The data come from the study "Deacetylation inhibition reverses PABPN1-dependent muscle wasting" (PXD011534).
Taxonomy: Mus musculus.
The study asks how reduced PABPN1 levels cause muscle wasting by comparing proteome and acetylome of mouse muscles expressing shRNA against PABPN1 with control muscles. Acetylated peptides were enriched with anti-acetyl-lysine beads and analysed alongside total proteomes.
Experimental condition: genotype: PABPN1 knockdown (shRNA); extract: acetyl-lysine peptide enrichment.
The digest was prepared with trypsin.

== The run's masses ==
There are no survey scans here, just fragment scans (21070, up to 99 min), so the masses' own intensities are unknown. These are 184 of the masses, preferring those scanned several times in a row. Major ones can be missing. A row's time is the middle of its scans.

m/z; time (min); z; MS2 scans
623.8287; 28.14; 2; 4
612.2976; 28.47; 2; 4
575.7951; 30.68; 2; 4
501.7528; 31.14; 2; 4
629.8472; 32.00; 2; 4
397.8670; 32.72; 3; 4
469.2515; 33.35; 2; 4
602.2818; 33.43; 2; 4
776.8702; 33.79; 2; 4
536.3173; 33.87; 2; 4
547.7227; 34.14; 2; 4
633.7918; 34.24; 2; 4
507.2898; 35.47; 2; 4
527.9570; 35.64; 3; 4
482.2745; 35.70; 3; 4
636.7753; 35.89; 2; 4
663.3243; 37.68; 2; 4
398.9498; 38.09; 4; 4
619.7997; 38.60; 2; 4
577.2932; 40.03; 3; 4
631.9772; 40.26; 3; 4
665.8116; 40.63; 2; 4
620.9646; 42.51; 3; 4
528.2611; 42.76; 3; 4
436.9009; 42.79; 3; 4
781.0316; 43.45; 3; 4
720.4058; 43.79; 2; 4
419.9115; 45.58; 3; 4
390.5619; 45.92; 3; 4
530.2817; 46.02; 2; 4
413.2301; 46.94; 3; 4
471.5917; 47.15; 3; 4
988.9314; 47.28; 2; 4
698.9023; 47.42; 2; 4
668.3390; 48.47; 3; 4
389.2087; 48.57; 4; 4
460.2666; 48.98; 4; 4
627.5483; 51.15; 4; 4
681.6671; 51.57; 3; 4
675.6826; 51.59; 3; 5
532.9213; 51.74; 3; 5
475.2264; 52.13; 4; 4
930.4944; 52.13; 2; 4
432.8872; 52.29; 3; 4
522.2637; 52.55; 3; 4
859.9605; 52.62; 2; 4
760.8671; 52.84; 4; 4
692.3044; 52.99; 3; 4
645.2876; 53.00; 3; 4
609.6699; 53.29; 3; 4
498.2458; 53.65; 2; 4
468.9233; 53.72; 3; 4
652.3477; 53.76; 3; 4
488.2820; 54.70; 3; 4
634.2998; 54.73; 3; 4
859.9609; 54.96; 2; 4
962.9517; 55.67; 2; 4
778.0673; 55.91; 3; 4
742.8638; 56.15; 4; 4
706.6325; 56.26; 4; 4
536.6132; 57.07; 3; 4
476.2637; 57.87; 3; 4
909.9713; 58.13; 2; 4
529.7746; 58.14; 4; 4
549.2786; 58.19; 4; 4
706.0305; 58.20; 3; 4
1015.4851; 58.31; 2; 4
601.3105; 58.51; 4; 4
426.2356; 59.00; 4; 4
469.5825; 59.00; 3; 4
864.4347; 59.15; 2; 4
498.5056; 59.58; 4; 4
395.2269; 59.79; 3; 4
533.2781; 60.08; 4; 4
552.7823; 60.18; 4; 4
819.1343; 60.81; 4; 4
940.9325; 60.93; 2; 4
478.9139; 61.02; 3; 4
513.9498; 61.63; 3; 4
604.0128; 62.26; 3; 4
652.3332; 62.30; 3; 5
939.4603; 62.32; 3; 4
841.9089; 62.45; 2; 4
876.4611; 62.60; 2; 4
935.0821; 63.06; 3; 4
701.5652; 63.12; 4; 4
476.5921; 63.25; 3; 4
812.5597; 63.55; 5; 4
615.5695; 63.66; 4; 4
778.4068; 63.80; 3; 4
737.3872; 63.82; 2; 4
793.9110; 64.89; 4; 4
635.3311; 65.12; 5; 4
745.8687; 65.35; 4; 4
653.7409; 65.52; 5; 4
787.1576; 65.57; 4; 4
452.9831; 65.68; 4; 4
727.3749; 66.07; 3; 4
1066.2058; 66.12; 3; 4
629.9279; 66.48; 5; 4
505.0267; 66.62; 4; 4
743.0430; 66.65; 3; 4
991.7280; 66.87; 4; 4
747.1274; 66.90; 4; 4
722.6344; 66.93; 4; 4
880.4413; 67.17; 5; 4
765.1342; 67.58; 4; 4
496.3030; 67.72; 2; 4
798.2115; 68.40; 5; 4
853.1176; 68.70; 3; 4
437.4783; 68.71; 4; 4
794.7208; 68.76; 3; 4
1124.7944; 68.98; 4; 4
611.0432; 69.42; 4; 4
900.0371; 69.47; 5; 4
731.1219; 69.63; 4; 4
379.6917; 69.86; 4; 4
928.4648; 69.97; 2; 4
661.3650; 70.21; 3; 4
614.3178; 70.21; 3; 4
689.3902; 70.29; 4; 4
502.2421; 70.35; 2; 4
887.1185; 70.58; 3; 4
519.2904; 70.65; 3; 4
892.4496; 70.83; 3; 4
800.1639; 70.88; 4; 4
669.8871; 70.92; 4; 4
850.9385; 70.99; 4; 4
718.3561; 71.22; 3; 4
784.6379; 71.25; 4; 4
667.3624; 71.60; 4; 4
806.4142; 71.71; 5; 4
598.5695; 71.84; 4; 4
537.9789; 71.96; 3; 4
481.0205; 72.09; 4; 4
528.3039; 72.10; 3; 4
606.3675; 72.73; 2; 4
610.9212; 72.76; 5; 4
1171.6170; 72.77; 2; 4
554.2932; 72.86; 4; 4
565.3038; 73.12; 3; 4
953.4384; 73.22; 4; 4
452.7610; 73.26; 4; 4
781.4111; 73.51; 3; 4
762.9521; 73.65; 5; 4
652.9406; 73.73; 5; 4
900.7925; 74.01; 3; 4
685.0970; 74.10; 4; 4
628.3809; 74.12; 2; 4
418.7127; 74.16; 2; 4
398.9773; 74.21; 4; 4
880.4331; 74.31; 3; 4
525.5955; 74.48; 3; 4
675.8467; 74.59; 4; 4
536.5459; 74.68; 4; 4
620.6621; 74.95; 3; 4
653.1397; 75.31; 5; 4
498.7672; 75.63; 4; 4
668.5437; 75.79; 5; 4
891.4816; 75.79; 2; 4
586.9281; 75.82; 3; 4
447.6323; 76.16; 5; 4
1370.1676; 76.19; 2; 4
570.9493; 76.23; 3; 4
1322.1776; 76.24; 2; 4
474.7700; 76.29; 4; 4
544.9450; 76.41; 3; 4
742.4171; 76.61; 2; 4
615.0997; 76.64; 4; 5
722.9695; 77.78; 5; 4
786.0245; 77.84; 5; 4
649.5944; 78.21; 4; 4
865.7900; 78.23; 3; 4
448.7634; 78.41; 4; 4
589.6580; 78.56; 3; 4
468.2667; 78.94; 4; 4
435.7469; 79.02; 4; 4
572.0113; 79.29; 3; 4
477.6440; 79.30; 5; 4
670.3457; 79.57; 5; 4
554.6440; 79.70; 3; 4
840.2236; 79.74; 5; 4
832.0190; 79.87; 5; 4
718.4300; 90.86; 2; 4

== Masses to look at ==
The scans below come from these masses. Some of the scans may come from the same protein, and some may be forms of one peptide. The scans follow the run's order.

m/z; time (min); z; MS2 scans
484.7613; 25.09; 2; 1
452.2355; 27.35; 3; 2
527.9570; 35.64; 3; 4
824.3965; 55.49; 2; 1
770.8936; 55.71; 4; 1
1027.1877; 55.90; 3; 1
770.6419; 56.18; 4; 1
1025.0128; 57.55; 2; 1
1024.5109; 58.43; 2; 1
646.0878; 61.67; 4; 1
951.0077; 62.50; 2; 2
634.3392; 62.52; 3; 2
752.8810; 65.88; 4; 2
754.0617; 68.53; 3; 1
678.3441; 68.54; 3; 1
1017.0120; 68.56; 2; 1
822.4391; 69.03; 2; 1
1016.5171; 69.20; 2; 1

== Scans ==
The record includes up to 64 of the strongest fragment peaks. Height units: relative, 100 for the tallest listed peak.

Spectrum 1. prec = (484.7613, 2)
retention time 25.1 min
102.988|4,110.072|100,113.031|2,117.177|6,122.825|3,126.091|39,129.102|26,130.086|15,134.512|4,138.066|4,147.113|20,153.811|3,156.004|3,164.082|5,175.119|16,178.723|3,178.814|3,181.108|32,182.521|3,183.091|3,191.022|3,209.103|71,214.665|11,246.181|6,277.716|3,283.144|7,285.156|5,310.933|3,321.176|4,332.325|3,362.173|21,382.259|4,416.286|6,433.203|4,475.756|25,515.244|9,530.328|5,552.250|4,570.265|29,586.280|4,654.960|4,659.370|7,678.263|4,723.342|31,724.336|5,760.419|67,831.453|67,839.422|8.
Proposed sequence: HATENK(+42.01)VK (99%)
Fragment assignments:
102.988|4 [none],110.072|100 [H immonium],113.031|2 [none],117.177|6 [none],122.825|3 [none],126.091|39 [K(ac)-NH3 immonium],129.102|26 [y1-H2O],130.086|15 [y1-NH3],134.512|4 [none],138.066|4 [none],147.113|20 [y1],153.811|3 [none],156.004|3 [none],164.082|5 [none],175.119|16 [none],178.723|3 [none],178.814|3 [none],181.108|32 [a2],182.521|3 [none],183.091|3 [none],191.022|3 [none],209.103|71 [b2],214.665|11 [none],246.181|6 [y2],277.716|3 [none],283.144|7 [none],285.156|5 [int(NK(+42.01))],310.933|3 [none],321.176|4 [none],332.325|3 [none],362.173|21 [b6 2+],382.259|4 [none],416.286|6 [y3],433.203|4 [none],475.756|25 [precursor-H2O 2+],515.244|9 [int(TENK(+42.01))],530.328|5 [y4],552.250|4 [none],570.265|29 [none],586.280|4 [none],654.960|4 [none],659.370|7 [y5],678.263|4 [none],723.342|31 [b6],724.336|5 [none],760.419|67 [y6],831.453|67 [y7],839.422|8 [none].

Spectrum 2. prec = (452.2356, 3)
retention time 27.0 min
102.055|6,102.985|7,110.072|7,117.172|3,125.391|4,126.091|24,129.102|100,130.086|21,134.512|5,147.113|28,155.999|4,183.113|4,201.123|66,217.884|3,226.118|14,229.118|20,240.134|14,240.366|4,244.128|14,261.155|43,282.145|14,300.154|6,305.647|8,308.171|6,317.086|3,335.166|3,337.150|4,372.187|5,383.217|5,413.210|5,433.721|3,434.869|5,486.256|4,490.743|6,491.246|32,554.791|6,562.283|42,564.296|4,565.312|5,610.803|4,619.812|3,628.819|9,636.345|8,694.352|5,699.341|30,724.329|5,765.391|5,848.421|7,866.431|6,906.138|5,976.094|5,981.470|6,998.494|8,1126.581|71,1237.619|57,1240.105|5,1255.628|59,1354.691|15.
Proposed sequence: VEKEK(+42.01)HATENK (99%)
Fragment assignments:
102.055|6 [E immonium],102.985|7 [none],110.072|7 [H immonium],117.172|3 [none],125.391|4 [none],126.091|24 [K(ac)-NH3 immonium],129.102|100 [y1-H2O],130.086|21 [y1-NH3],134.512|5 [none],147.113|28 [y1],155.999|4 [none],183.113|4 [none],201.123|66 [a2],217.884|3 [none],226.118|14 [none],229.118|20 [b2],240.134|14 [none],240.366|4 [none],244.128|14 [y2-NH3],261.155|43 [y2],282.145|14 [int(EK(+42.01)-H2O)],300.154|6 [int(EK(+42.01))],305.647|8 [none],308.171|6 [int(K(+42.01)H)],317.086|3 [none],335.166|3 [none],337.150|4 [none],372.187|5 [y3-H2O],383.217|5 [none],413.210|5 [none],433.721|3 [none],434.869|5 [none],486.256|4 [b4],490.743|6 [y8-H2O 2+],491.246|32 [y4],554.791|6 [y9-H2O 2+],562.283|42 [y5],564.296|4 [none],565.312|5 [int(KEK(+42.01)H)],610.803|4 [none],619.812|3 [none],628.819|9 [none],636.345|8 [none],694.352|5 [none],699.341|30 [y6],724.329|5 [none],765.391|5 [none],848.421|7 [none],866.431|6 [none],906.138|5 [none],976.094|5 [none],981.470|6 [y8-NH3],998.494|8 [y8],1126.581|71 [y9],1237.619|57 [y10-H2O],1240.105|5 [none],1255.628|59 [y10],1354.691|15 [precursor].

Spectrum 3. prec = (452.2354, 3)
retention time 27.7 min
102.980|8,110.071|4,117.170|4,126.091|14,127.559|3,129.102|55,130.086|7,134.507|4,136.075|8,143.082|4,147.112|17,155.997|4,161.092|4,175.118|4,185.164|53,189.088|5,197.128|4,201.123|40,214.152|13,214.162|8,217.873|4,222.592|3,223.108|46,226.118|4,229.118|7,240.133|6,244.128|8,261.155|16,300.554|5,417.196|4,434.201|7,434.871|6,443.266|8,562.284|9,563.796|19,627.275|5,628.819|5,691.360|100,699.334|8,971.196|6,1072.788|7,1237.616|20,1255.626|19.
The same precursor as scan 2. A modification may sit on another residue here, which would move the fragments between the two sites. The peaks in common include that scan's b2, y1, y2, y5, y6 and y10.
Proposed sequence: VEK(+42.01)EKHATENK (55%); alternatively VEKEK(+42.01)HATENK (45%)
Fragment assignments, assuming the first:
102.980|8 [none],110.071|4 [H immonium],117.170|4 [none],126.091|14 [K(ac)-NH3 immonium],127.559|3 [none],129.102|55 [y1-H2O],130.086|7 [y1-NH3],134.507|4 [none],136.075|8 [none],143.082|4 [none],147.112|17 [y1],155.997|4 [none],161.092|4 [none],175.118|4 [none],185.164|53 [none],189.088|5 [none],197.128|4 [none],201.123|40 [a2],214.152|13 [none],214.162|8 [none],217.873|4 [none],222.592|3 [none],223.108|46 [none],226.118|4 [none],229.118|7 [b2],240.133|6 [none],244.128|8 [y2-NH3],261.155|16 [y2],300.554|5 [none],417.196|4 [none],434.201|7 [none],434.871|6 [none],443.266|8 [none],562.284|9 [y5],563.796|19 [y9 2+],627.275|5 [none],628.819|5 [none],691.360|100 [none],699.334|8 [y6],971.196|6 [none],1072.788|7 [none],1237.616|20 [y10-H2O],1255.626|19 [y10].

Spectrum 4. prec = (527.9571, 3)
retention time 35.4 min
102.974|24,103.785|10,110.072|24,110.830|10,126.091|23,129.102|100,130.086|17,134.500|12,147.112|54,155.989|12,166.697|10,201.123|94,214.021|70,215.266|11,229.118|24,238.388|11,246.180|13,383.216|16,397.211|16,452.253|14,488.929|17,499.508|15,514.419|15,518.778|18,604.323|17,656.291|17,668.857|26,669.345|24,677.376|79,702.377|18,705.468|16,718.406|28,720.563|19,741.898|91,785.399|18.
Relative to scan 2, this peptide measures about 227.16 Da heavier. The peaks in common include scan 2's b2 and y1. Moved by the same mass: that scan's y4 to 718.406 (y6 here).
Proposed sequence: VEK(+42.01)EKHATENKVK (70%); alternatively VEKEK(+42.01)HATENKVK (30%)
Fragment assignments, assuming the first:
102.974|24 [none],103.785|10 [none],110.072|24 [H immonium],110.830|10 [none],126.091|23 [K(ac)-NH3 immonium],129.102|100 [y1-H2O],130.086|17 [y1-NH3],134.500|12 [none],147.112|54 [y1],155.989|12 [none],166.697|10 [none],201.123|94 [a2],214.021|70 [none],215.266|11 [none],229.118|24 [b2],238.388|11 [none],246.180|13 [y2],383.216|16 [none],397.211|16 [b6 2+],452.253|14 [none],488.929|17 [none],499.508|15 [none],514.419|15 [none],518.778|18 [none],604.323|17 [none],656.291|17 [none],668.857|26 [none],669.345|24 [none],677.376|79 [y11 2+],702.377|18 [none],705.468|16 [none],718.406|28 [y6],720.563|19 [none],741.898|91 [y12 2+],785.399|18 [none].

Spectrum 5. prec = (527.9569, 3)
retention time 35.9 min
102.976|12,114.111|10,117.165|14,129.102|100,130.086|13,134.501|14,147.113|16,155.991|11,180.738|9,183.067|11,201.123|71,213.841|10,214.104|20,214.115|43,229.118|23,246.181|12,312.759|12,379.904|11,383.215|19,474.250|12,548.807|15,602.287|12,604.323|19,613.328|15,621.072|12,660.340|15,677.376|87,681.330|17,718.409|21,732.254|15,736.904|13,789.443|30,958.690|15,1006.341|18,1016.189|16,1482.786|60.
Against scan 2, this peptide measures about 227.16 Da heavier. The peaks in common include that scan's b2 and y1. Shifted by that mass: scan 2's y4 to 718.409 (y6 here), y5 to 789.443 (y7 here), y10 to 1482.786 (y12 here).
Proposed sequence: VEKEK(+42.01)HATENKVK (98%)
Fragment assignments:
102.976|12 [none],114.111|10 [none],117.165|14 [none],129.102|100 [y1-H2O],130.086|13 [y1-NH3],134.501|14 [none],147.113|16 [y1],155.991|11 [none],180.738|9 [none],183.067|11 [none],201.123|71 [a2],213.841|10 [none],214.104|20 [none],214.115|43 [none],229.118|23 [b2],246.181|12 [y2],312.759|12 [none],379.904|11 [none],383.215|19 [none],474.250|12 [b8-H2O 2+],548.807|15 [y9 2+],602.287|12 [none],604.323|19 [y10-H2O 2+],613.328|15 [y10 2+],621.072|12 [none],660.340|15 [none],677.376|87 [y11 2+],681.330|17 [none],718.409|21 [y6],732.254|15 [none],736.904|13 [none],789.443|30 [y7],958.690|15 [none],1006.341|18 [none],1016.189|16 [none],1482.786|60 [y12].

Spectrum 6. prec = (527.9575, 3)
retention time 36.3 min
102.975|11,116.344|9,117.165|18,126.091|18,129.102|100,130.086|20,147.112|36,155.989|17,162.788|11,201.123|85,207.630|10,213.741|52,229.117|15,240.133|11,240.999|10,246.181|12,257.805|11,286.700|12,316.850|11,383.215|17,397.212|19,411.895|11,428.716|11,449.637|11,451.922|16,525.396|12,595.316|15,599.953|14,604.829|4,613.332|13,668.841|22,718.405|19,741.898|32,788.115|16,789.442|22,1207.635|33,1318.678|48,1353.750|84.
The same precursor as scan 5 and at about the same time. Recurring here: scan 5's b2, y1, y2, y6, y7 and y10 2+.
Proposed sequence: VEKEK(+42.01)HATENKVK (98%)
Fragment assignments:
102.975|11 [none],116.344|9 [none],117.165|18 [none],126.091|18 [K(ac)-NH3 immonium],129.102|100 [y1-H2O],130.086|20 [y1-NH3],147.112|36 [y1],155.989|17 [none],162.788|11 [none],201.123|85 [a2],207.630|10 [none],213.741|52 [none],229.117|15 [b2],240.133|11 [none],240.999|10 [none],246.181|12 [y2],257.805|11 [none],286.700|12 [none],316.850|11 [none],383.215|17 [none],397.212|19 [b6 2+],411.895|11 [none],428.716|11 [none],449.637|11 [none],451.922|16 [y11 3+],525.396|12 [none],595.316|15 [none],599.953|14 [none],604.829|4 [none],613.332|13 [y10 2+],668.841|22 [b11 2+],718.405|19 [y6],741.898|32 [y12 2+],788.115|16 [none],789.442|22 [y7],1207.635|33 [y10-H2O],1318.678|48 [b11-H2O],1353.750|84 [y11].

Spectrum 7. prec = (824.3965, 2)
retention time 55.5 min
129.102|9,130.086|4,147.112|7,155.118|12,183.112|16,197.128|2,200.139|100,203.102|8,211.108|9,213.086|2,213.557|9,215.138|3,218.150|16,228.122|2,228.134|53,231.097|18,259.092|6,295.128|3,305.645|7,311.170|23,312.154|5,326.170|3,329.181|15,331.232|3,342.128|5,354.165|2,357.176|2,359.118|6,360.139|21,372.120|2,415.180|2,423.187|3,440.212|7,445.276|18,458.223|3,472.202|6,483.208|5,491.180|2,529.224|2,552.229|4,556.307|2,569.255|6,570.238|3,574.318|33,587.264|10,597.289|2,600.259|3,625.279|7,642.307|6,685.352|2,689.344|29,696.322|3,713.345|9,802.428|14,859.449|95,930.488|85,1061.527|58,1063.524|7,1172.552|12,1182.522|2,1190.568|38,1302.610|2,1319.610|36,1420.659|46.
Proposed sequence: NLTEEMAGLDENIAK (99%)
Fragment assignments:
129.102|9 [y1-H2O],130.086|4 [y1-NH3],147.112|7 [y1],155.118|12 [none],183.112|16 [none],197.128|2 [int(LT-H2O)],200.139|100 [a2],203.102|8 [int(TE-CO)],211.108|9 [b2-NH3],213.086|2 [int(TE-H2O)],213.557|9 [none],215.138|3 [int(LT)],218.150|16 [y2],228.122|2 [none],228.134|53 [b2],231.097|18 [int(TE)],259.092|6 [int(EE)],295.128|3 [none],305.645|7 [none],311.170|23 [b3-H2O],312.154|5 [b3-NH3],326.170|3 [none],329.181|15 [b3],331.232|3 [y3],342.128|5 [int(TEE-H2O)],354.165|2 [none],357.176|2 [int(ENI)],359.118|6 [int(DEN)],360.139|21 [int(TEE)],372.120|2 [none],415.180|2 [int(GLDE)],423.187|3 [none],440.212|7 [b4-H2O],445.276|18 [y4],458.223|3 [b4],472.202|6 [int(LDEN)],483.208|5 [none],491.180|2 [int(TEEM)],529.224|2 [none],552.229|4 [none],556.307|2 [y5-H2O],569.255|6 [b5-H2O],570.238|3 [b5-NH3],574.318|33 [y5],587.264|10 [b5],597.289|2 [none],600.259|3 [none],625.279|7 [none],642.307|6 [none],685.352|2 [none],689.344|29 [y6],696.322|3 [none],713.345|9 [none],802.428|14 [y7],859.449|95 [y8],930.488|85 [y9],1061.527|58 [y10],1063.524|7 [none],1172.552|12 [y11-H2O],1182.522|2 [none],1190.568|38 [y11],1302.610|2 [none],1319.610|36 [y12],1420.659|46 [y13].

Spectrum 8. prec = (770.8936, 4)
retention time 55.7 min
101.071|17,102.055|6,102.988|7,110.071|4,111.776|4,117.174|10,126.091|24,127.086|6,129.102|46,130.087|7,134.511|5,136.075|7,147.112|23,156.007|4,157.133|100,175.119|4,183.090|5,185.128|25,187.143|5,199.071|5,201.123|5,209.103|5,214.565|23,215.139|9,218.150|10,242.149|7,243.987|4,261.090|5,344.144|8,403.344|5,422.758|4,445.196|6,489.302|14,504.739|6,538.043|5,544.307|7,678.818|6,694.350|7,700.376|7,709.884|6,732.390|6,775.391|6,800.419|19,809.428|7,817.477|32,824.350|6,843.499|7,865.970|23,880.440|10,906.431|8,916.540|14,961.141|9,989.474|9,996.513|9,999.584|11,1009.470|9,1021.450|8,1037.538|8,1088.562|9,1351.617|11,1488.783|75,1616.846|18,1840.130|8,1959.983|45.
Proposed sequence: ALQEAHQQTLDDLQAEEDKVNTLTK(+42.01)AK with an M+1 precursor (85%)
Fragment assignments:
101.071|17 [Q immonium],102.055|6 [E immonium],102.988|7 [none],110.071|4 [H immonium],111.776|4 [none],117.174|10 [none],126.091|24 [K(ac)-NH3 immonium],127.086|6 [none],129.102|46 [y1-H2O],130.087|7 [y1-NH3],134.511|5 [none],136.075|7 [none],147.112|23 [y1],156.007|4 [none],157.133|100 [a2],175.119|4 [none],183.090|5 [none],185.128|25 [b2],187.143|5 [int(TL-CO)],199.071|5 [none],201.123|5 [y2-NH3],209.103|5 [int(AH)],214.565|23 [none],215.139|9 [int(TL)],218.150|10 [y2],242.149|7 [int(LQ)],243.987|4 [none],261.090|5 [none],344.144|8 [int(LDD)],403.344|5 [none],422.758|4 [none],445.196|6 [none],489.302|14 [y4],504.739|6 [none],538.043|5 [none],544.307|7 [none],678.818|6 [none],694.350|7 [none],700.376|7 [y12-H2O 2+],709.884|6 [none],732.390|6 [none],775.391|6 [none],800.419|19 [y14-NH3 2+],809.428|7 [none],817.477|32 [y7],824.350|6 [none],843.499|7 [none],865.970|23 [none],880.440|10 [none],906.431|8 [none],916.540|14 [y8],961.141|9 [none],989.474|9 [b9-H2O],996.513|9 [none],999.584|11 [none],1009.470|9 [none],1021.450|8 [none],1037.538|8 [none],1088.562|9 [none],1351.617|11 [none],1488.783|75 [y13],1616.846|18 [y14],1840.130|8 [none],1959.983|45 [y17].

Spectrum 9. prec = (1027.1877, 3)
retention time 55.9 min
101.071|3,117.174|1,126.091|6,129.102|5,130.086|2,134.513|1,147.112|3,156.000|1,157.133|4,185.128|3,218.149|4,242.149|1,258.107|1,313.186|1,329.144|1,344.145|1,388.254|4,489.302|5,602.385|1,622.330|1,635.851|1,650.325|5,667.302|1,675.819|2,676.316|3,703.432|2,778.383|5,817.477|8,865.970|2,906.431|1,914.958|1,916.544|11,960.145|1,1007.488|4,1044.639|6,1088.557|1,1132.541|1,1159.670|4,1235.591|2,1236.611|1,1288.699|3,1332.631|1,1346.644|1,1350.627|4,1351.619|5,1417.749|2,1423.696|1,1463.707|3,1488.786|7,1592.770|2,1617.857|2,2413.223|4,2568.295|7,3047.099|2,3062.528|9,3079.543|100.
Proposed sequence: ALQEAHQQTLDDLQAEEDKVNTLTK(+42.01)AK (99%)
Fragment assignments:
101.071|3 [Q immonium],117.174|1 [none],126.091|6 [K(ac)-NH3 immonium],129.102|5 [y1-H2O],130.086|2 [y1-NH3],134.513|1 [none],147.112|3 [y1],156.000|1 [none],157.133|4 [a2],185.128|3 [b2],218.149|4 [y2],242.149|1 [none],258.107|1 [none],313.186|1 [b3],329.144|1 [int(QEA)],344.145|1 [int(LDD)],388.254|4 [y3],489.302|5 [y4],602.385|1 [y5],622.330|1 [a6],635.851|1 [y11-H2O 2+],650.325|5 [b6],667.302|1 [b12-NH3 2+],675.819|2 [b12 2+],676.316|3 [none],703.432|2 [y6],778.383|5 [b7],817.477|8 [y7],865.970|2 [none],906.431|1 [none],914.958|1 [none],916.544|11 [y8],960.145|1 [none],1007.488|4 [b9],1044.639|6 [y9],1088.557|1 [none],1132.541|1 [none],1159.670|4 [y10],1235.591|2 [b11],1236.611|1 [none],1288.699|3 [y11],1332.631|1 [none],1346.644|1 [b24 2+],1350.627|4 [b12],1351.619|5 [b12 iso1],1417.749|2 [y12],1423.696|1 [none],1463.707|3 [b13],1488.786|7 [y13],1592.770|2 [none],1617.857|2 [none],2413.223|4 [y21-NH3],2568.295|7 [none],3047.099|2 [none],3062.528|9 [none],3079.543|100 [precursor].

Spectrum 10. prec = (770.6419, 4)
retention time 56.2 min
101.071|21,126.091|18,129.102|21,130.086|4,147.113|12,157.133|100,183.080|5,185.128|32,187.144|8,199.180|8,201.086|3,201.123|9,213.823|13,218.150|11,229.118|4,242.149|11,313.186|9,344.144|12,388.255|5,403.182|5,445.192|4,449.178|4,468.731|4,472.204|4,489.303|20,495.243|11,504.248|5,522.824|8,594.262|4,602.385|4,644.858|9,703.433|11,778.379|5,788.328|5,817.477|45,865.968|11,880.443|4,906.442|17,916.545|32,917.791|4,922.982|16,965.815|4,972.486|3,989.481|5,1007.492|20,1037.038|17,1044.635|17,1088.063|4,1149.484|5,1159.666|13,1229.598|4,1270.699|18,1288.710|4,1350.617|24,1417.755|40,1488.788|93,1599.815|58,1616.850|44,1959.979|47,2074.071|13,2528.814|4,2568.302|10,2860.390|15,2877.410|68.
Same neutral mass as scan 9, in a different charge state and at about the same time. Shared peaks include scan 9's y6, y7, y8, y9, y10, y11, y12 and y13.
Proposed sequence: ALQEAHQQTLDDLQAEEDKVNTLTK(+42.01)AK (99%)
Fragment assignments:
101.071|21 [Q immonium],126.091|18 [K(ac)-NH3 immonium],129.102|21 [y1-H2O],130.086|4 [y1-NH3],147.113|12 [y1],157.133|100 [a2],183.080|5 [none],185.128|32 [b2],187.144|8 [none],199.180|8 [none],201.086|3 [int(EA)],201.123|9 [y2-NH3],213.823|13 [none],218.150|11 [y2],229.118|4 [int(LD)],242.149|11 [int(LQ)],313.186|9 [b3],344.144|12 [int(LDD)],388.255|5 [y3],403.182|5 [none],445.192|4 [int(TLDD)],449.178|4 [none],468.731|4 [none],472.204|4 [int(DDLQ)],489.303|20 [y4],495.243|11 [b9-H2O 2+],504.248|5 [b9 2+],522.824|8 [y9 2+],594.262|4 [none],602.385|4 [y5],644.858|9 [y11 2+],703.433|11 [y6],778.379|5 [b7],788.328|5 [none],817.477|45 [y7],865.968|11 [none],880.443|4 [none],906.442|17 [b8],916.545|32 [y8],917.791|4 [none],922.982|16 [y16 2+],965.815|4 [y25 3+],972.486|3 [none],989.481|5 [b9-H2O],1007.492|20 [b9],1037.038|17 [y18 2+],1044.635|17 [y9],1088.063|4 [none],1149.484|5 [none],1159.666|13 [y10],1229.598|4 [none],1270.699|18 [y11-H2O],1288.710|4 [y11],1350.617|24 [b12],1417.755|40 [y12],1488.788|93 [y13],1599.815|58 [y14-NH3],1616.850|44 [y14],1959.979|47 [y17],2074.071|13 [none],2528.814|4 [none],2568.302|10 [none],2860.390|15 [none],2877.410|68 [y25-H2O].

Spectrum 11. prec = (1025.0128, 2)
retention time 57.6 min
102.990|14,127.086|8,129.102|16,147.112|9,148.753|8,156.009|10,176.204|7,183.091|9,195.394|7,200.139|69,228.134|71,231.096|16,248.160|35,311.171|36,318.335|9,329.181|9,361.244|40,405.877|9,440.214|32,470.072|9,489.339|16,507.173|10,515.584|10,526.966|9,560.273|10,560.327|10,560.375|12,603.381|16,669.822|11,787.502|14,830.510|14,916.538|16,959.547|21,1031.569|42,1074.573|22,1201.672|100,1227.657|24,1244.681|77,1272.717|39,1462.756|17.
Proposed sequence: none found

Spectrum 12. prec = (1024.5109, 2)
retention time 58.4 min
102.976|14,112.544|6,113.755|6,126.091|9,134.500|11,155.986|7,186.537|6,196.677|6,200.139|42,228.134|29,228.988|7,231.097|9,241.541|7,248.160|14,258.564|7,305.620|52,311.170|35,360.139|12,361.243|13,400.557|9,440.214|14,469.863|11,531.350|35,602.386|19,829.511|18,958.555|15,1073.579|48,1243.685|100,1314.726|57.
Proposed sequence: NLTEEM(+15.99)AGLDENIAK(+42.01)LTK (99%)
Fragment assignments:
102.976|14 [none],112.544|6 [none],113.755|6 [none],126.091|9 [K(ac)-NH3 immonium],134.500|11 [none],155.986|7 [none],186.537|6 [none],196.677|6 [none],200.139|42 [a2],228.134|29 [b2],228.988|7 [none],231.097|9 [int(TE)],241.541|7 [none],248.160|14 [y2],258.564|7 [none],305.620|52 [none],311.170|35 [b3-H2O],360.139|12 [int(TEE)],361.243|13 [y3],400.557|9 [none],440.214|14 [b4-H2O],469.863|11 [none],531.350|35 [y4],602.386|19 [y5],829.511|18 [y7],958.555|15 [y8],1073.579|48 [y9],1243.685|100 [y11],1314.726|57 [y12].

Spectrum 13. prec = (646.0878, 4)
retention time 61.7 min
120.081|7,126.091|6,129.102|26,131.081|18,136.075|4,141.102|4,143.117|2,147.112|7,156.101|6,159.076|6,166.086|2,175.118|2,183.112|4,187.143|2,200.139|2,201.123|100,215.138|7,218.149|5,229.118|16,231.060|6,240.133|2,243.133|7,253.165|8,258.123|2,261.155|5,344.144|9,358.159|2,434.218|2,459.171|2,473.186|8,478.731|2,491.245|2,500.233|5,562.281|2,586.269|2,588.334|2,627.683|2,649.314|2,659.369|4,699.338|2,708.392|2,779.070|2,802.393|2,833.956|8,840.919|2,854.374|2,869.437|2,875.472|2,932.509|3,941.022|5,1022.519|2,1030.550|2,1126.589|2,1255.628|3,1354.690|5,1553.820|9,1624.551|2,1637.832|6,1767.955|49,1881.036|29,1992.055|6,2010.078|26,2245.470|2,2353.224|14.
Relative to scan 2, the neutral mass is about 1226.64 Da heavier. Recurring here: that scan's y1, y2, y4, y5, y6, y9 and y10.
Proposed sequence: DIDDLELTLAKVEKEK(+42.01)HATENK (85%); alternatively DIDDLELTLAKVEK(+42.01)EKHATENK (15%)
Fragment assignments, assuming the first:
120.081|7 [none],126.091|6 [K(ac)-NH3 immonium],129.102|26 [y1-H2O],131.081|18 [y2 2+],136.075|4 [none],141.102|4 [none],143.117|2 [K(ac) immonium],147.112|7 [y1],156.101|6 [none],159.076|6 [none],166.086|2 [none],175.118|2 [none],183.112|4 [none],187.143|2 [int(LT-CO)],200.139|2 [int(AK)],201.123|100 [a2],215.138|7 [int(LT)],218.149|5 [none],229.118|16 [b2],231.060|6 [int(DD)],240.133|2 [none],243.133|7 [int(LE)],253.165|8 [none],258.123|2 [none],261.155|5 [y2],344.144|9 [b3],358.159|2 [int(DLE)],434.218|2 [none],459.171|2 [b4],473.186|8 [int(DDLE)],478.731|2 [none],491.245|2 [y4],500.233|5 [none],562.281|2 [y5],586.269|2 [none],588.334|2 [none],627.683|2 [y16 3+],649.314|2 [none],659.369|4 [none],699.338|2 [y6],708.392|2 [y18 3+],779.070|2 [none],802.393|2 [none],833.956|8 [y14 2+],840.919|2 [none],854.374|2 [none],869.437|2 [y7],875.472|2 [y15-H2O 2+],932.509|3 [y16-NH3 2+],941.022|5 [y16 2+],1022.519|2 [none],1030.550|2 [none],1126.589|2 [y9],1255.628|3 [y10],1354.690|5 [y11],1553.820|9 [y13],1624.551|2 [none],1637.832|6 [none],1767.955|49 [y15],1881.036|29 [y16],1992.055|6 [y17-H2O],2010.078|26 [y17],2245.470|2 [none],2353.224|14 [y20].

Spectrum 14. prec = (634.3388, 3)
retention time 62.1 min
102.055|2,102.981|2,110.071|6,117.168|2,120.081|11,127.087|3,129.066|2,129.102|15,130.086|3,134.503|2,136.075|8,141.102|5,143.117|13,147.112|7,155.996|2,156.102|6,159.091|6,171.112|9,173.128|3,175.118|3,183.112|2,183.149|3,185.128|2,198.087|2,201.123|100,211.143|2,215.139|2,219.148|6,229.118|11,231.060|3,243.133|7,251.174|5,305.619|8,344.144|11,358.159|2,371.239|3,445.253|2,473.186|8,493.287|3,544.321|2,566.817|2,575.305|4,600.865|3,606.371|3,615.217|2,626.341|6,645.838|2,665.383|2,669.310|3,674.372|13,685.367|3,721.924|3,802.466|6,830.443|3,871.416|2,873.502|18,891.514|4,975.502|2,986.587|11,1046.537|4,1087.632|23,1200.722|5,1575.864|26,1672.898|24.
Compared with scan 13, the neutral mass is about 680.33 Da lighter. Recurring here: scan 13's b2, b3 and y1. Shifted by that mass: that scan's y10 to 575.305 (y4 here), y11 to 674.372 (y5 here), y13 to 873.502 (y7 here), y15 to 1087.632 (y9 here), y16 to 1200.722 (y10 here).
Proposed sequence: DIDDLELTLAKVEK(+42.01)EK (99%)
Fragment assignments:
102.055|2 [E immonium],102.981|2 [none],110.071|6 [none],117.168|2 [none],120.081|11 [none],127.087|3 [none],129.066|2 [none],129.102|15 [y1-H2O],130.086|3 [y1-NH3],134.503|2 [none],136.075|8 [none],141.102|5 [none],143.117|13 [K(ac) immonium],147.112|7 [y1],155.996|2 [none],156.102|6 [none],159.091|6 [none],171.112|9 [none],173.128|3 [none],175.118|3 [none],183.112|2 [none],183.149|3 [none],185.128|2 [int(LA)],198.087|2 [none],201.123|100 [a2],211.143|2 [none],215.139|2 [int(LT)],219.148|6 [none],229.118|11 [b2],231.060|3 [int(DD)],243.133|7 [int(LE)],251.174|5 [none],305.619|8 [none],344.144|11 [b3],358.159|2 [int(DLE)],371.239|3 [none],445.253|2 [none],473.186|8 [int(DDLE)],493.287|3 [none],544.321|2 [y9 2+],566.817|2 [none],575.305|4 [y4],600.865|3 [y10 2+],606.371|3 [none],615.217|2 [none],626.341|6 [none],645.838|2 [none],665.383|2 [y11 2+],669.310|3 [none],674.372|13 [y5],685.367|3 [none],721.924|3 [y12 2+],802.466|6 [y6],830.443|3 [none],871.416|2 [none],873.502|18 [y7],891.514|4 [none],975.502|2 [none],986.587|11 [y8],1046.537|4 [none],1087.632|23 [y9],1200.722|5 [y10],1575.864|26 [none],1672.898|24 [y14].

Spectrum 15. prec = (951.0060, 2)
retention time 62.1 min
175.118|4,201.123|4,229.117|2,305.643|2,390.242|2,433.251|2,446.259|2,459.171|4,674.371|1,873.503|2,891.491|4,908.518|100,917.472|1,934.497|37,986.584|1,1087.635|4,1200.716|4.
Same neutral mass as scan 14, at another charge and at about the same time. Recurring here: scan 14's b2, y5, y7, y8, y9 and y10.
Proposed sequence: DIDDLELTLAKVEK(+42.01)EK (85%)
Fragment assignments:
175.118|4 [none],201.123|4 [a2],229.117|2 [b2],305.643|2 [none],390.242|2 [none],433.251|2 [none],446.259|2 [y3],459.171|4 [b4],674.371|1 [y5],873.503|2 [y7],891.491|4 [none],908.518|100 [none],917.472|1 [none],934.497|37 [none],986.584|1 [y8],1087.635|4 [y9],1200.716|4 [y10].

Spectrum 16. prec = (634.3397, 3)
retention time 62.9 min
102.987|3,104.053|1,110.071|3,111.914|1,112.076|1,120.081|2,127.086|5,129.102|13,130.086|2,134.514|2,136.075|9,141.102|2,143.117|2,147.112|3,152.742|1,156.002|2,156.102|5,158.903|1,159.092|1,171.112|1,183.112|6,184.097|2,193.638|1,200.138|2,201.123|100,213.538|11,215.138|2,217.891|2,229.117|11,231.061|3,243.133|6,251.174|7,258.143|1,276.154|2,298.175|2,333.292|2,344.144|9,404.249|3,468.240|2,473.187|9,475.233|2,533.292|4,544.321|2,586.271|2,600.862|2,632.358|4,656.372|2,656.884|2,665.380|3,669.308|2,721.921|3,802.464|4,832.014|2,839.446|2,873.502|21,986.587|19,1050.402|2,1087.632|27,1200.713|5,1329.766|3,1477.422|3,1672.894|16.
The same neutral mass as scan 15, in a different charge state. A modification may sit on another residue here, which would move the fragments between the two sites. Recurring here: that scan's b2, y7, y8, y9 and y10.
Proposed sequence: DIDDLELTLAK(+42.01)VEKEK (99%)
Fragment assignments:
102.987|3 [none],104.053|1 [none],110.071|3 [none],111.914|1 [none],112.076|1 [none],120.081|2 [none],127.086|5 [none],129.102|13 [y1-H2O],130.086|2 [y1-NH3],134.514|2 [none],136.075|9 [none],141.102|2 [none],143.117|2 [K(ac) immonium],147.112|3 [y1],152.742|1 [none],156.002|2 [none],156.102|5 [none],158.903|1 [none],159.092|1 [none],171.112|1 [none],183.112|6 [none],184.097|2 [none],193.638|1 [none],200.138|2 [none],201.123|100 [a2],213.538|11 [none],215.138|2 [int(LT)],217.891|2 [none],229.117|11 [b2],231.061|3 [int(DD)],243.133|6 [int(LE)],251.174|7 [none],258.143|1 [y2-H2O],276.154|2 [y2],298.175|2 [none],333.292|2 [none],344.144|9 [b3],404.249|3 [y3],468.240|2 [none],473.187|9 [int(DDLE)],475.233|2 [none],533.292|4 [y4],544.321|2 [y9 2+],586.271|2 [none],600.862|2 [y10 2+],632.358|4 [y5],656.372|2 [y11-H2O 2+],656.884|2 [none],665.380|3 [y11 2+],669.308|2 [none],721.921|3 [y12 2+],802.464|4 [y6],832.014|2 [none],839.446|2 [none],873.502|21 [y7],986.587|19 [y8],1050.402|2 [none],1087.632|27 [y9],1200.713|5 [y10],1329.766|3 [y11],1477.422|3 [none],1672.894|16 [y14].

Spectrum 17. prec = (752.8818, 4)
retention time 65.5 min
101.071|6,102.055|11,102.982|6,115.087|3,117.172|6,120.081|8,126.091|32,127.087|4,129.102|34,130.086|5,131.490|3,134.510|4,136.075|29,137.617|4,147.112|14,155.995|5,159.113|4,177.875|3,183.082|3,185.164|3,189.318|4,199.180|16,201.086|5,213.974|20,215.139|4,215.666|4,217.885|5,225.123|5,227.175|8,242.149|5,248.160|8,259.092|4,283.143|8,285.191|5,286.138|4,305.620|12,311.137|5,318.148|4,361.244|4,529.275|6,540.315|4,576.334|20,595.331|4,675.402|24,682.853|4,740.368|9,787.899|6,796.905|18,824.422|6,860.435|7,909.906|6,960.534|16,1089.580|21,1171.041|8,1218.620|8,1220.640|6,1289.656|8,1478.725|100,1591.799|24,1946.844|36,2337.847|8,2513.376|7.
Proposed sequence: KALQEAHQQTLDDLQAEEDK(+42.01)VNTLTK (90%)
Fragment assignments:
101.071|6 [Q immonium],102.055|11 [E immonium],102.982|6 [none],115.087|3 [none],117.172|6 [none],120.081|8 [none],126.091|32 [K(ac)-NH3 immonium],127.087|4 [none],129.102|34 [y1-H2O],130.086|5 [y1-NH3],131.490|3 [none],134.510|4 [none],136.075|29 [none],137.617|4 [none],147.112|14 [y1],155.995|5 [none],159.113|4 [none],177.875|3 [none],183.082|3 [none],185.164|3 [none],189.318|4 [none],199.180|16 [none],201.086|5 [none],213.974|20 [none],215.139|4 [none],215.666|4 [none],217.885|5 [none],225.123|5 [none],227.175|8 [none],242.149|5 [none],248.160|8 [y2],259.092|4 [none],283.143|8 [none],285.191|5 [none],286.138|4 [none],305.620|12 [none],311.137|5 [none],318.148|4 [none],361.244|4 [y3],529.275|6 [none],540.315|4 [none],576.334|20 [y5],595.331|4 [none],675.402|24 [y6],682.853|4 [none],740.368|9 [none],787.899|6 [b14-NH3 2+],796.905|18 [none],824.422|6 [none],860.435|7 [b15 2+],909.906|6 [none],960.534|16 [y8],1089.580|21 [y9],1171.041|8 [none],1218.620|8 [y10],1220.640|6 [none],1289.656|8 [y11],1478.725|100 [b13],1591.799|24 [b14],1946.844|36 [none],2337.847|8 [none],2513.376|7 [none].

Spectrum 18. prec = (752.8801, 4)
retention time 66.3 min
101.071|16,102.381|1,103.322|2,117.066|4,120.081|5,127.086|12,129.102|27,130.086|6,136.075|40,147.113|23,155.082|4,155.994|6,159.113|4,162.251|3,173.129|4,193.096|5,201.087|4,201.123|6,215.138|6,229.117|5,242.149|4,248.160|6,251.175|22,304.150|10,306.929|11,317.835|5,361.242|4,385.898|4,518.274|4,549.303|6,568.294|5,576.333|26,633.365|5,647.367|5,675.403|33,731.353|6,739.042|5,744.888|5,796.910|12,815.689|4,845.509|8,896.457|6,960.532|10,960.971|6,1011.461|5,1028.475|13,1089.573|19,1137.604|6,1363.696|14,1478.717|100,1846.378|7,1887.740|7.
Same precursor as scan 17. The peaks in common include scan 17's b13, y1, y2, y3, y5, y6, y8 and y9.
Proposed sequence: KALQEAHQQTLDDLQAEEDK(+42.01)VNTLTK (90%)
Fragment assignments:
101.071|16 [Q immonium],102.381|1 [none],103.322|2 [none],117.066|4 [none],120.081|5 [none],127.086|12 [none],129.102|27 [y1-H2O],130.086|6 [y1-NH3],136.075|40 [none],147.113|23 [y1],155.082|4 [none],155.994|6 [none],159.113|4 [none],162.251|3 [none],173.129|4 [none],193.096|5 [none],201.087|4 [int(EA)],201.123|6 [int(LD-CO)],215.138|6 [int(TL)],229.117|5 [int(LD)],242.149|4 [int(LQ)],248.160|6 [y2],251.175|22 [none],304.150|10 [none],306.929|11 [none],317.835|5 [none],361.242|4 [y3],385.898|4 [none],518.274|4 [none],549.303|6 [none],568.294|5 [b10 2+],576.333|26 [y5],633.365|5 [none],647.367|5 [none],675.403|33 [y6],731.353|6 [b13-NH3 2+],739.042|5 [none],744.888|5 [none],796.910|12 [none],815.689|4 [none],845.509|8 [y7],896.457|6 [none],960.532|10 [y8],960.971|6 [none],1011.461|5 [none],1028.475|13 [none],1089.573|19 [y9],1137.604|6 [none],1363.696|14 [b12],1478.717|100 [b13],1846.378|7 [none],1887.740|7 [none].

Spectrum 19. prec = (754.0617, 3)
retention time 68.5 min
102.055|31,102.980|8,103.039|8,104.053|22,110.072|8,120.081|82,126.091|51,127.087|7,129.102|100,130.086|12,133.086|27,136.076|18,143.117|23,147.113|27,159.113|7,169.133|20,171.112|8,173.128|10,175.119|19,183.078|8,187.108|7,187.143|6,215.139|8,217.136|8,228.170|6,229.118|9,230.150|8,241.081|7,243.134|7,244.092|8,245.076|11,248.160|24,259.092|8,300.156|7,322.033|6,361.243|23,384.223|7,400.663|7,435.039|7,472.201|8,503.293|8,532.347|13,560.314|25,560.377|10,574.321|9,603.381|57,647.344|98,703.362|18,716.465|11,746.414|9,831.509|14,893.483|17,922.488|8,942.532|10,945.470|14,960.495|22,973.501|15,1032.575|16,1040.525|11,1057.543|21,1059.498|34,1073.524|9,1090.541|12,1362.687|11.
Proposed sequence: VKNLTEEMAGLDENIAK(+43.01)LTK (40%)
Fragment assignments:
102.055|31 [E immonium],102.980|8 [none],103.039|8 [none],104.053|22 [M immonium],110.072|8 [none],120.081|82 [none],126.091|51 [none],127.087|7 [none],129.102|100 [y1-H2O],130.086|12 [y1-NH3],133.086|27 [none],136.076|18 [none],143.117|23 [none],147.113|27 [y1],159.113|7 [none],169.133|20 [none],171.112|8 [none],173.128|10 [none],175.119|19 [none],183.078|8 [none],187.108|7 [none],187.143|6 [none],215.139|8 [none],217.136|8 [none],228.170|6 [b2],229.118|9 [none],230.150|8 [y2-H2O],241.081|7 [none],243.134|7 [none],244.092|8 [none],245.076|11 [none],248.160|24 [y2],259.092|8 [none],300.156|7 [none],322.033|6 [none],361.243|23 [y3],384.223|7 [none],400.663|7 [none],435.039|7 [none],472.201|8 [int(LDEN)],503.293|8 [none],532.347|13 [y4],560.314|25 [none],560.377|10 [none],574.321|9 [none],603.381|57 [y5],647.344|98 [none],703.362|18 [none],716.465|11 [y6],746.414|9 [none],831.509|14 [none],893.483|17 [none],922.488|8 [none],942.532|10 [y8-NH3],945.470|14 [b8],960.495|22 [none],973.501|15 [none],1032.575|16 [none],1040.525|11 [none],1057.543|21 [b19 2+],1059.498|34 [none],1073.524|9 [b10],1090.541|12 [none],1362.687|11 [none].

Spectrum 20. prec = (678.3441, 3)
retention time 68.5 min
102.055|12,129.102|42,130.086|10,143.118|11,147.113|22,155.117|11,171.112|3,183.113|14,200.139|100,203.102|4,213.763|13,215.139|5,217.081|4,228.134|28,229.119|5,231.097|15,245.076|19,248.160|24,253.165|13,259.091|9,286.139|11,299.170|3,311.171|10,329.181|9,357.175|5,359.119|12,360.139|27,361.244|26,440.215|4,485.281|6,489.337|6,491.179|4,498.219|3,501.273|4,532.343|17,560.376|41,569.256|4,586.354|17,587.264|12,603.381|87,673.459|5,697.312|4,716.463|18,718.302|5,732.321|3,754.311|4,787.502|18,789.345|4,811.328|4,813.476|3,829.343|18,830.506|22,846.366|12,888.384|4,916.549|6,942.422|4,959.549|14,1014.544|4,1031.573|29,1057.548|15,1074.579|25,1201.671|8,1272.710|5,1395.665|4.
Against scan 7, the neutral mass is about 385.23 Da heavier. Shared peaks include scan 7's b2, b3, b5 and y1. Moved by the same mass: scan 7's y2 to 603.381 (y5 here), y3 to 716.463 (y6 here), y4 to 830.506 (y7 here), y5 to 959.549 (y8 here), y6 to 1074.579 (y9 here).
Proposed sequence: NLTEEMAGLDENIAK(+43.01)LTK (90%)
Fragment assignments:
102.055|12 [E immonium],129.102|42 [y1-H2O],130.086|10 [y1-NH3],143.118|11 [int(GL-CO)],147.113|22 [y1],155.117|11 [none],171.112|3 [int(GL)],183.113|14 [none],200.139|100 [a2],203.102|4 [int(TE-CO)],213.763|13 [none],215.139|5 [int(LT)],217.081|4 [int(DE-CO)],228.134|28 [b2],229.119|5 [int(LD)],231.097|15 [int(TE)],245.076|19 [int(DE)],248.160|24 [y2],253.165|13 [none],259.091|9 [int(EE)],286.139|11 [int(GLD)],299.170|3 [int(NIA)],311.171|10 [b3-H2O],329.181|9 [b3],357.175|5 [int(ENI)],359.119|12 [int(DEN)],360.139|27 [int(TEE)],361.244|26 [y3],440.215|4 [b4-H2O],485.281|6 [none],489.337|6 [none],491.179|4 [int(TEEM)],498.219|3 [none],501.273|4 [none],532.343|17 [y4],560.376|41 [none],569.256|4 [b5-H2O],586.354|17 [y5-NH3],587.264|12 [b5],603.381|87 [y5],673.459|5 [none],697.312|4 [none],716.463|18 [y6],718.302|5 [b6],732.321|3 [none],754.311|4 [none],787.502|18 [none],789.345|4 [b7],811.328|4 [none],813.476|3 [y7-NH3],829.343|18 [b8-NH3],830.506|22 [y7],846.366|12 [b8],888.384|4 [none],916.549|6 [none],942.422|4 [b9-NH3],959.549|14 [y8],1014.544|4 [none],1031.573|29 [none],1057.548|15 [y9-NH3],1074.579|25 [y9],1201.671|8 [none],1272.710|5 [none],1395.665|4 [none].

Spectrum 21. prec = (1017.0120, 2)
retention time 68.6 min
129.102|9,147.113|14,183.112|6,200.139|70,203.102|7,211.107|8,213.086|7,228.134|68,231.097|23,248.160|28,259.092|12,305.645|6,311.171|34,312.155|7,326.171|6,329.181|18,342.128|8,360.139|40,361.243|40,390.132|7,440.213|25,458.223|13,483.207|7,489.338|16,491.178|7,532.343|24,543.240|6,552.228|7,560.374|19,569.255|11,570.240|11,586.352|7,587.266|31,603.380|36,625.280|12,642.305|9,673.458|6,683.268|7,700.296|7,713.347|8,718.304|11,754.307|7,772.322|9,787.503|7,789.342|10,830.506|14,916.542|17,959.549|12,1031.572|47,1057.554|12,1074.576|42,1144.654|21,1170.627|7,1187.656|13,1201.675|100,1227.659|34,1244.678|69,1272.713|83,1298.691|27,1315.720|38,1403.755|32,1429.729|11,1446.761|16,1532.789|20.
Same neutral mass as scan 20, at another charge and at about the same time. Shared peaks include scan 20's y1, y2, y3, y4, y5, y7, y8 and y9.
Proposed sequence: NLTEEMAGLDENIAK(+43.01)LTK (85%)
Fragment assignments:
129.102|9 [y1-H2O],147.113|14 [y1],183.112|6 [none],200.139|70 [a2],203.102|7 [int(TE-CO)],211.107|8 [b2-NH3],213.086|7 [int(TE-H2O)],228.134|68 [b2],231.097|23 [int(TE)],248.160|28 [y2],259.092|12 [int(EE)],305.645|6 [none],311.171|34 [b3-H2O],312.155|7 [b3-NH3],326.171|6 [none],329.181|18 [b3],342.128|8 [int(TEE-H2O)],360.139|40 [int(TEE)],361.243|40 [y3],390.132|7 [int(EEM)],440.213|25 [b4-H2O],458.223|13 [b4],483.207|7 [none],489.338|16 [none],491.178|7 [int(TEEM)],532.343|24 [y4],543.240|6 [none],552.228|7 [none],560.374|19 [none],569.255|11 [b5-H2O],570.240|11 [b5-NH3],586.352|7 [y5-NH3],587.266|31 [b5],603.380|36 [y5],625.280|12 [none],642.305|9 [none],673.458|6 [none],683.268|7 [none],700.296|7 [b6-H2O],713.347|8 [none],718.304|11 [b6],754.307|7 [none],772.322|9 [b7-NH3],787.503|7 [none],789.342|10 [b7],830.506|14 [y7],916.542|17 [none],959.549|12 [y8],1031.572|47 [none],1057.554|12 [y9-NH3],1074.576|42 [y9],1144.654|21 [none],1170.627|7 [y10-NH3],1187.656|13 [y10],1201.675|100 [none],1227.659|34 [y11-NH3],1244.678|69 [y11],1272.713|83 [none],1298.691|27 [y12-NH3],1315.720|38 [y12],1403.755|32 [none],1429.729|11 [y13-NH3],1446.761|16 [y13],1532.789|20 [none].

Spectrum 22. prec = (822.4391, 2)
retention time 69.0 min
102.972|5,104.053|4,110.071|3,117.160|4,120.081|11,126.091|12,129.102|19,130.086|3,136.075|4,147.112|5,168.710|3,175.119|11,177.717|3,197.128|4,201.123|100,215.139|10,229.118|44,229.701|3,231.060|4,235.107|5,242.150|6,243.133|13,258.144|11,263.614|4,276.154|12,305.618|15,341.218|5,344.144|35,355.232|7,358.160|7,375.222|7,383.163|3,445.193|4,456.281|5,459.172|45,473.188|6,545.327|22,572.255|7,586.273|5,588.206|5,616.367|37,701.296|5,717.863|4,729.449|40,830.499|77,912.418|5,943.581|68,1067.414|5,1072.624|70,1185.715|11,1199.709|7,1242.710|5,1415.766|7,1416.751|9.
Relative to scan 14, this peptide measures about 257.13 Da lighter. Shared peaks include scan 14's b2, b3 and y1. Shifted by that mass: scan 14's y6 to 545.327 (y4 here), y7 to 616.367 (y5 here), y8 to 729.449 (y6 here), y9 to 830.499 (y7 here), y10 to 943.581 (y8 here).
Proposed sequence: DIDDLELTLAK(+42.01)VEK (99%)
Fragment assignments:
102.972|5 [none],104.053|4 [none],110.071|3 [none],117.160|4 [none],120.081|11 [none],126.091|12 [K(ac)-NH3 immonium],129.102|19 [y1-H2O],130.086|3 [y1-NH3],136.075|4 [none],147.112|5 [y1],168.710|3 [none],175.119|11 [none],177.717|3 [none],197.128|4 [int(LT-H2O)],201.123|100 [a2],215.139|10 [int(LT)],229.118|44 [b2],229.701|3 [none],231.060|4 [int(DD)],235.107|5 [none],242.150|6 [int(AK(+42.01))],243.133|13 [int(LE)],258.144|11 [y2-H2O],263.614|4 [none],276.154|12 [y2],305.618|15 [none],341.218|5 [int(AK(+42.01)V)],344.144|35 [b3],355.232|7 [int(LAK(+42.01))],358.160|7 [int(DLE)],375.222|7 [y3],383.163|3 [none],445.193|4 [none],456.281|5 [int(TLAK(+42.01))],459.172|45 [b4],473.188|6 [int(DDLE)],545.327|22 [y4],572.255|7 [b5],586.273|5 [none],588.206|5 [none],616.367|37 [y5],701.296|5 [b6],717.863|4 [none],729.449|40 [y6],830.499|77 [y7],912.418|5 [none],943.581|68 [y8],1067.414|5 [none],1072.624|70 [y9],1185.715|11 [y10],1199.709|7 [none],1242.710|5 [none],1415.766|7 [y12],1416.751|9 [none].

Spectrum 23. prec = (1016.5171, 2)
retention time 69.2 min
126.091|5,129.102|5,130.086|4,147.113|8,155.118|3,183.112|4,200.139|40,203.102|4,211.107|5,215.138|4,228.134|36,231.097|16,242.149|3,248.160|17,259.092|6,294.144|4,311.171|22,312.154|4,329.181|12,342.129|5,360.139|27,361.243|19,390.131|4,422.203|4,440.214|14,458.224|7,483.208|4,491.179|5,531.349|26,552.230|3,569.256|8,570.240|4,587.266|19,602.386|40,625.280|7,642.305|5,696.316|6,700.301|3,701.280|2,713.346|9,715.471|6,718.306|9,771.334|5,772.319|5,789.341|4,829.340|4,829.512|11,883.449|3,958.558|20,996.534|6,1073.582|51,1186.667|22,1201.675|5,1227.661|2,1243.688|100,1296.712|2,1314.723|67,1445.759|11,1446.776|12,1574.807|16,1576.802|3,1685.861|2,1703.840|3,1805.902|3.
Relative to scan 12, the neutral mass is about 15.99 Da lighter. The peaks in common include scan 12's y3, y4, y5, y7, y8, y9, y11 and y12.
Proposed sequence: NLTEEMAGLDENIAK(+42.01)LTK (99%)
Fragment assignments:
126.091|5 [K(ac)-NH3 immonium],129.102|5 [y1-H2O],130.086|4 [y1-NH3],147.113|8 [y1],155.118|3 [none],183.112|4 [none],200.139|40 [a2],203.102|4 [int(TE-CO)],211.107|5 [b2-NH3],215.138|4 [int(LT)],228.134|36 [b2],231.097|16 [int(TE)],242.149|3 [int(AK(+42.01))],248.160|17 [y2],259.092|6 [int(EE)],294.144|4 [none],311.171|22 [b3-H2O],312.154|4 [b3-NH3],329.181|12 [b3],342.129|5 [int(TEE-H2O)],360.139|27 [int(TEE)],361.243|19 [y3],390.131|4 [int(EEM)],422.203|4 [none],440.214|14 [b4-H2O],458.224|7 [b4],483.208|4 [none],491.179|5 [int(TEEM)],531.349|26 [y4],552.230|3 [none],569.256|8 [b5-H2O],570.240|4 [b5-NH3],587.266|19 [b5],602.386|40 [y5],625.280|7 [none],642.305|5 [none],696.316|6 [none],700.301|3 [b6-H2O],701.280|2 [b6-NH3],713.346|9 [none],715.471|6 [y6],718.306|9 [b6],771.334|5 [b7-H2O],772.319|5 [b7-NH3],789.341|4 [b7],829.340|4 [b8-NH3],829.512|11 [y7],883.449|3 [none],958.558|20 [y8],996.534|6 [none],1073.582|51 [y9],1186.667|22 [y10],1201.675|5 [none],1227.661|2 [none],1243.688|100 [y11],1296.712|2 [y12-H2O],1314.723|67 [y12],1445.759|11 [y13],1446.776|12 [none],1574.807|16 [y14],1576.802|3 [none],1685.861|2 [none],1703.840|3 [y15],1805.902|3 [none].

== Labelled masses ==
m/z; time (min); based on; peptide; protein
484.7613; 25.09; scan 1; HATENK(+42.01)VK; Myh4 (or a close relative)
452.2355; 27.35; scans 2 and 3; VEKEK(+42.01)HATENK; Myh4 (or a close relative)
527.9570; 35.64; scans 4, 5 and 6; VEKEK(+42.01)HATENKVK; Myh4 (or a close relative)
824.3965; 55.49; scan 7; NLTEEMAGLDENIAK; Myh4 (or a close relative)
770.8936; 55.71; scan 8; ALQEAHQQTLDDLQAEEDKVNTLTK(+42.01)AK with an M+1 precursor; Myh4 (or a close relative)
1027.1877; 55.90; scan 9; ALQEAHQQTLDDLQAEEDKVNTLTK(+42.01)AK; Myh4 (or a close relative)
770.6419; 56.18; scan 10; ALQEAHQQTLDDLQAEEDKVNTLTK(+42.01)AK; Myh4 (or a close relative)
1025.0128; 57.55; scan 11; not assigned; -
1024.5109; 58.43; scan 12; NLTEEM(+15.99)AGLDENIAK(+42.01)LTK; Myh4 (or a close relative)
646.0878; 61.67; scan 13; DIDDLELTLAKVEKEK(+42.01)HATENK (site uncertain); Myh4 (or a close relative)
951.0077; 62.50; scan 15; DIDDLELTLAKVEK(+42.01)EK; Myh4 (or a close relative)
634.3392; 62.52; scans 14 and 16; DIDDLELTLAK(+42.01)VEKEK; Myh4 (or a close relative)
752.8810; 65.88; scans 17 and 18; KALQEAHQQTLDDLQAEEDK(+42.01)VNTLTK; Myh4 (or a close relative)
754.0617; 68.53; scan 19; VKNLTEEMAGLDENIAK(+43.01)LTK (only a guess); Myh4 (or a close relative), if the peptide is right
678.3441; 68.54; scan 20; NLTEEMAGLDENIAK(+43.01)LTK; Myh4 (or a close relative)
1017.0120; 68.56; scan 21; NLTEEMAGLDENIAK(+43.01)LTK; Myh4 (or a close relative)
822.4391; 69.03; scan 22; DIDDLELTLAK(+42.01)VEK; Myh4 (or a close relative)
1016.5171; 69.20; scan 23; NLTEEMAGLDENIAK(+42.01)LTK; Myh4 (or a close relative)

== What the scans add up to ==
- Scans 1, 2, 3, 4, 5, 6, 7, 8, 9, 10, 12, 13, 14, 15, 16, 17, 18, 20, 21, 22 and 23: 10 peptides of Myosin-4 (Myh4, Q5SX39). These scans cover residues 957-998 and 1001-1028 of its 1939 residues. Each could also come from a close relative. Scan 19 may belong here too.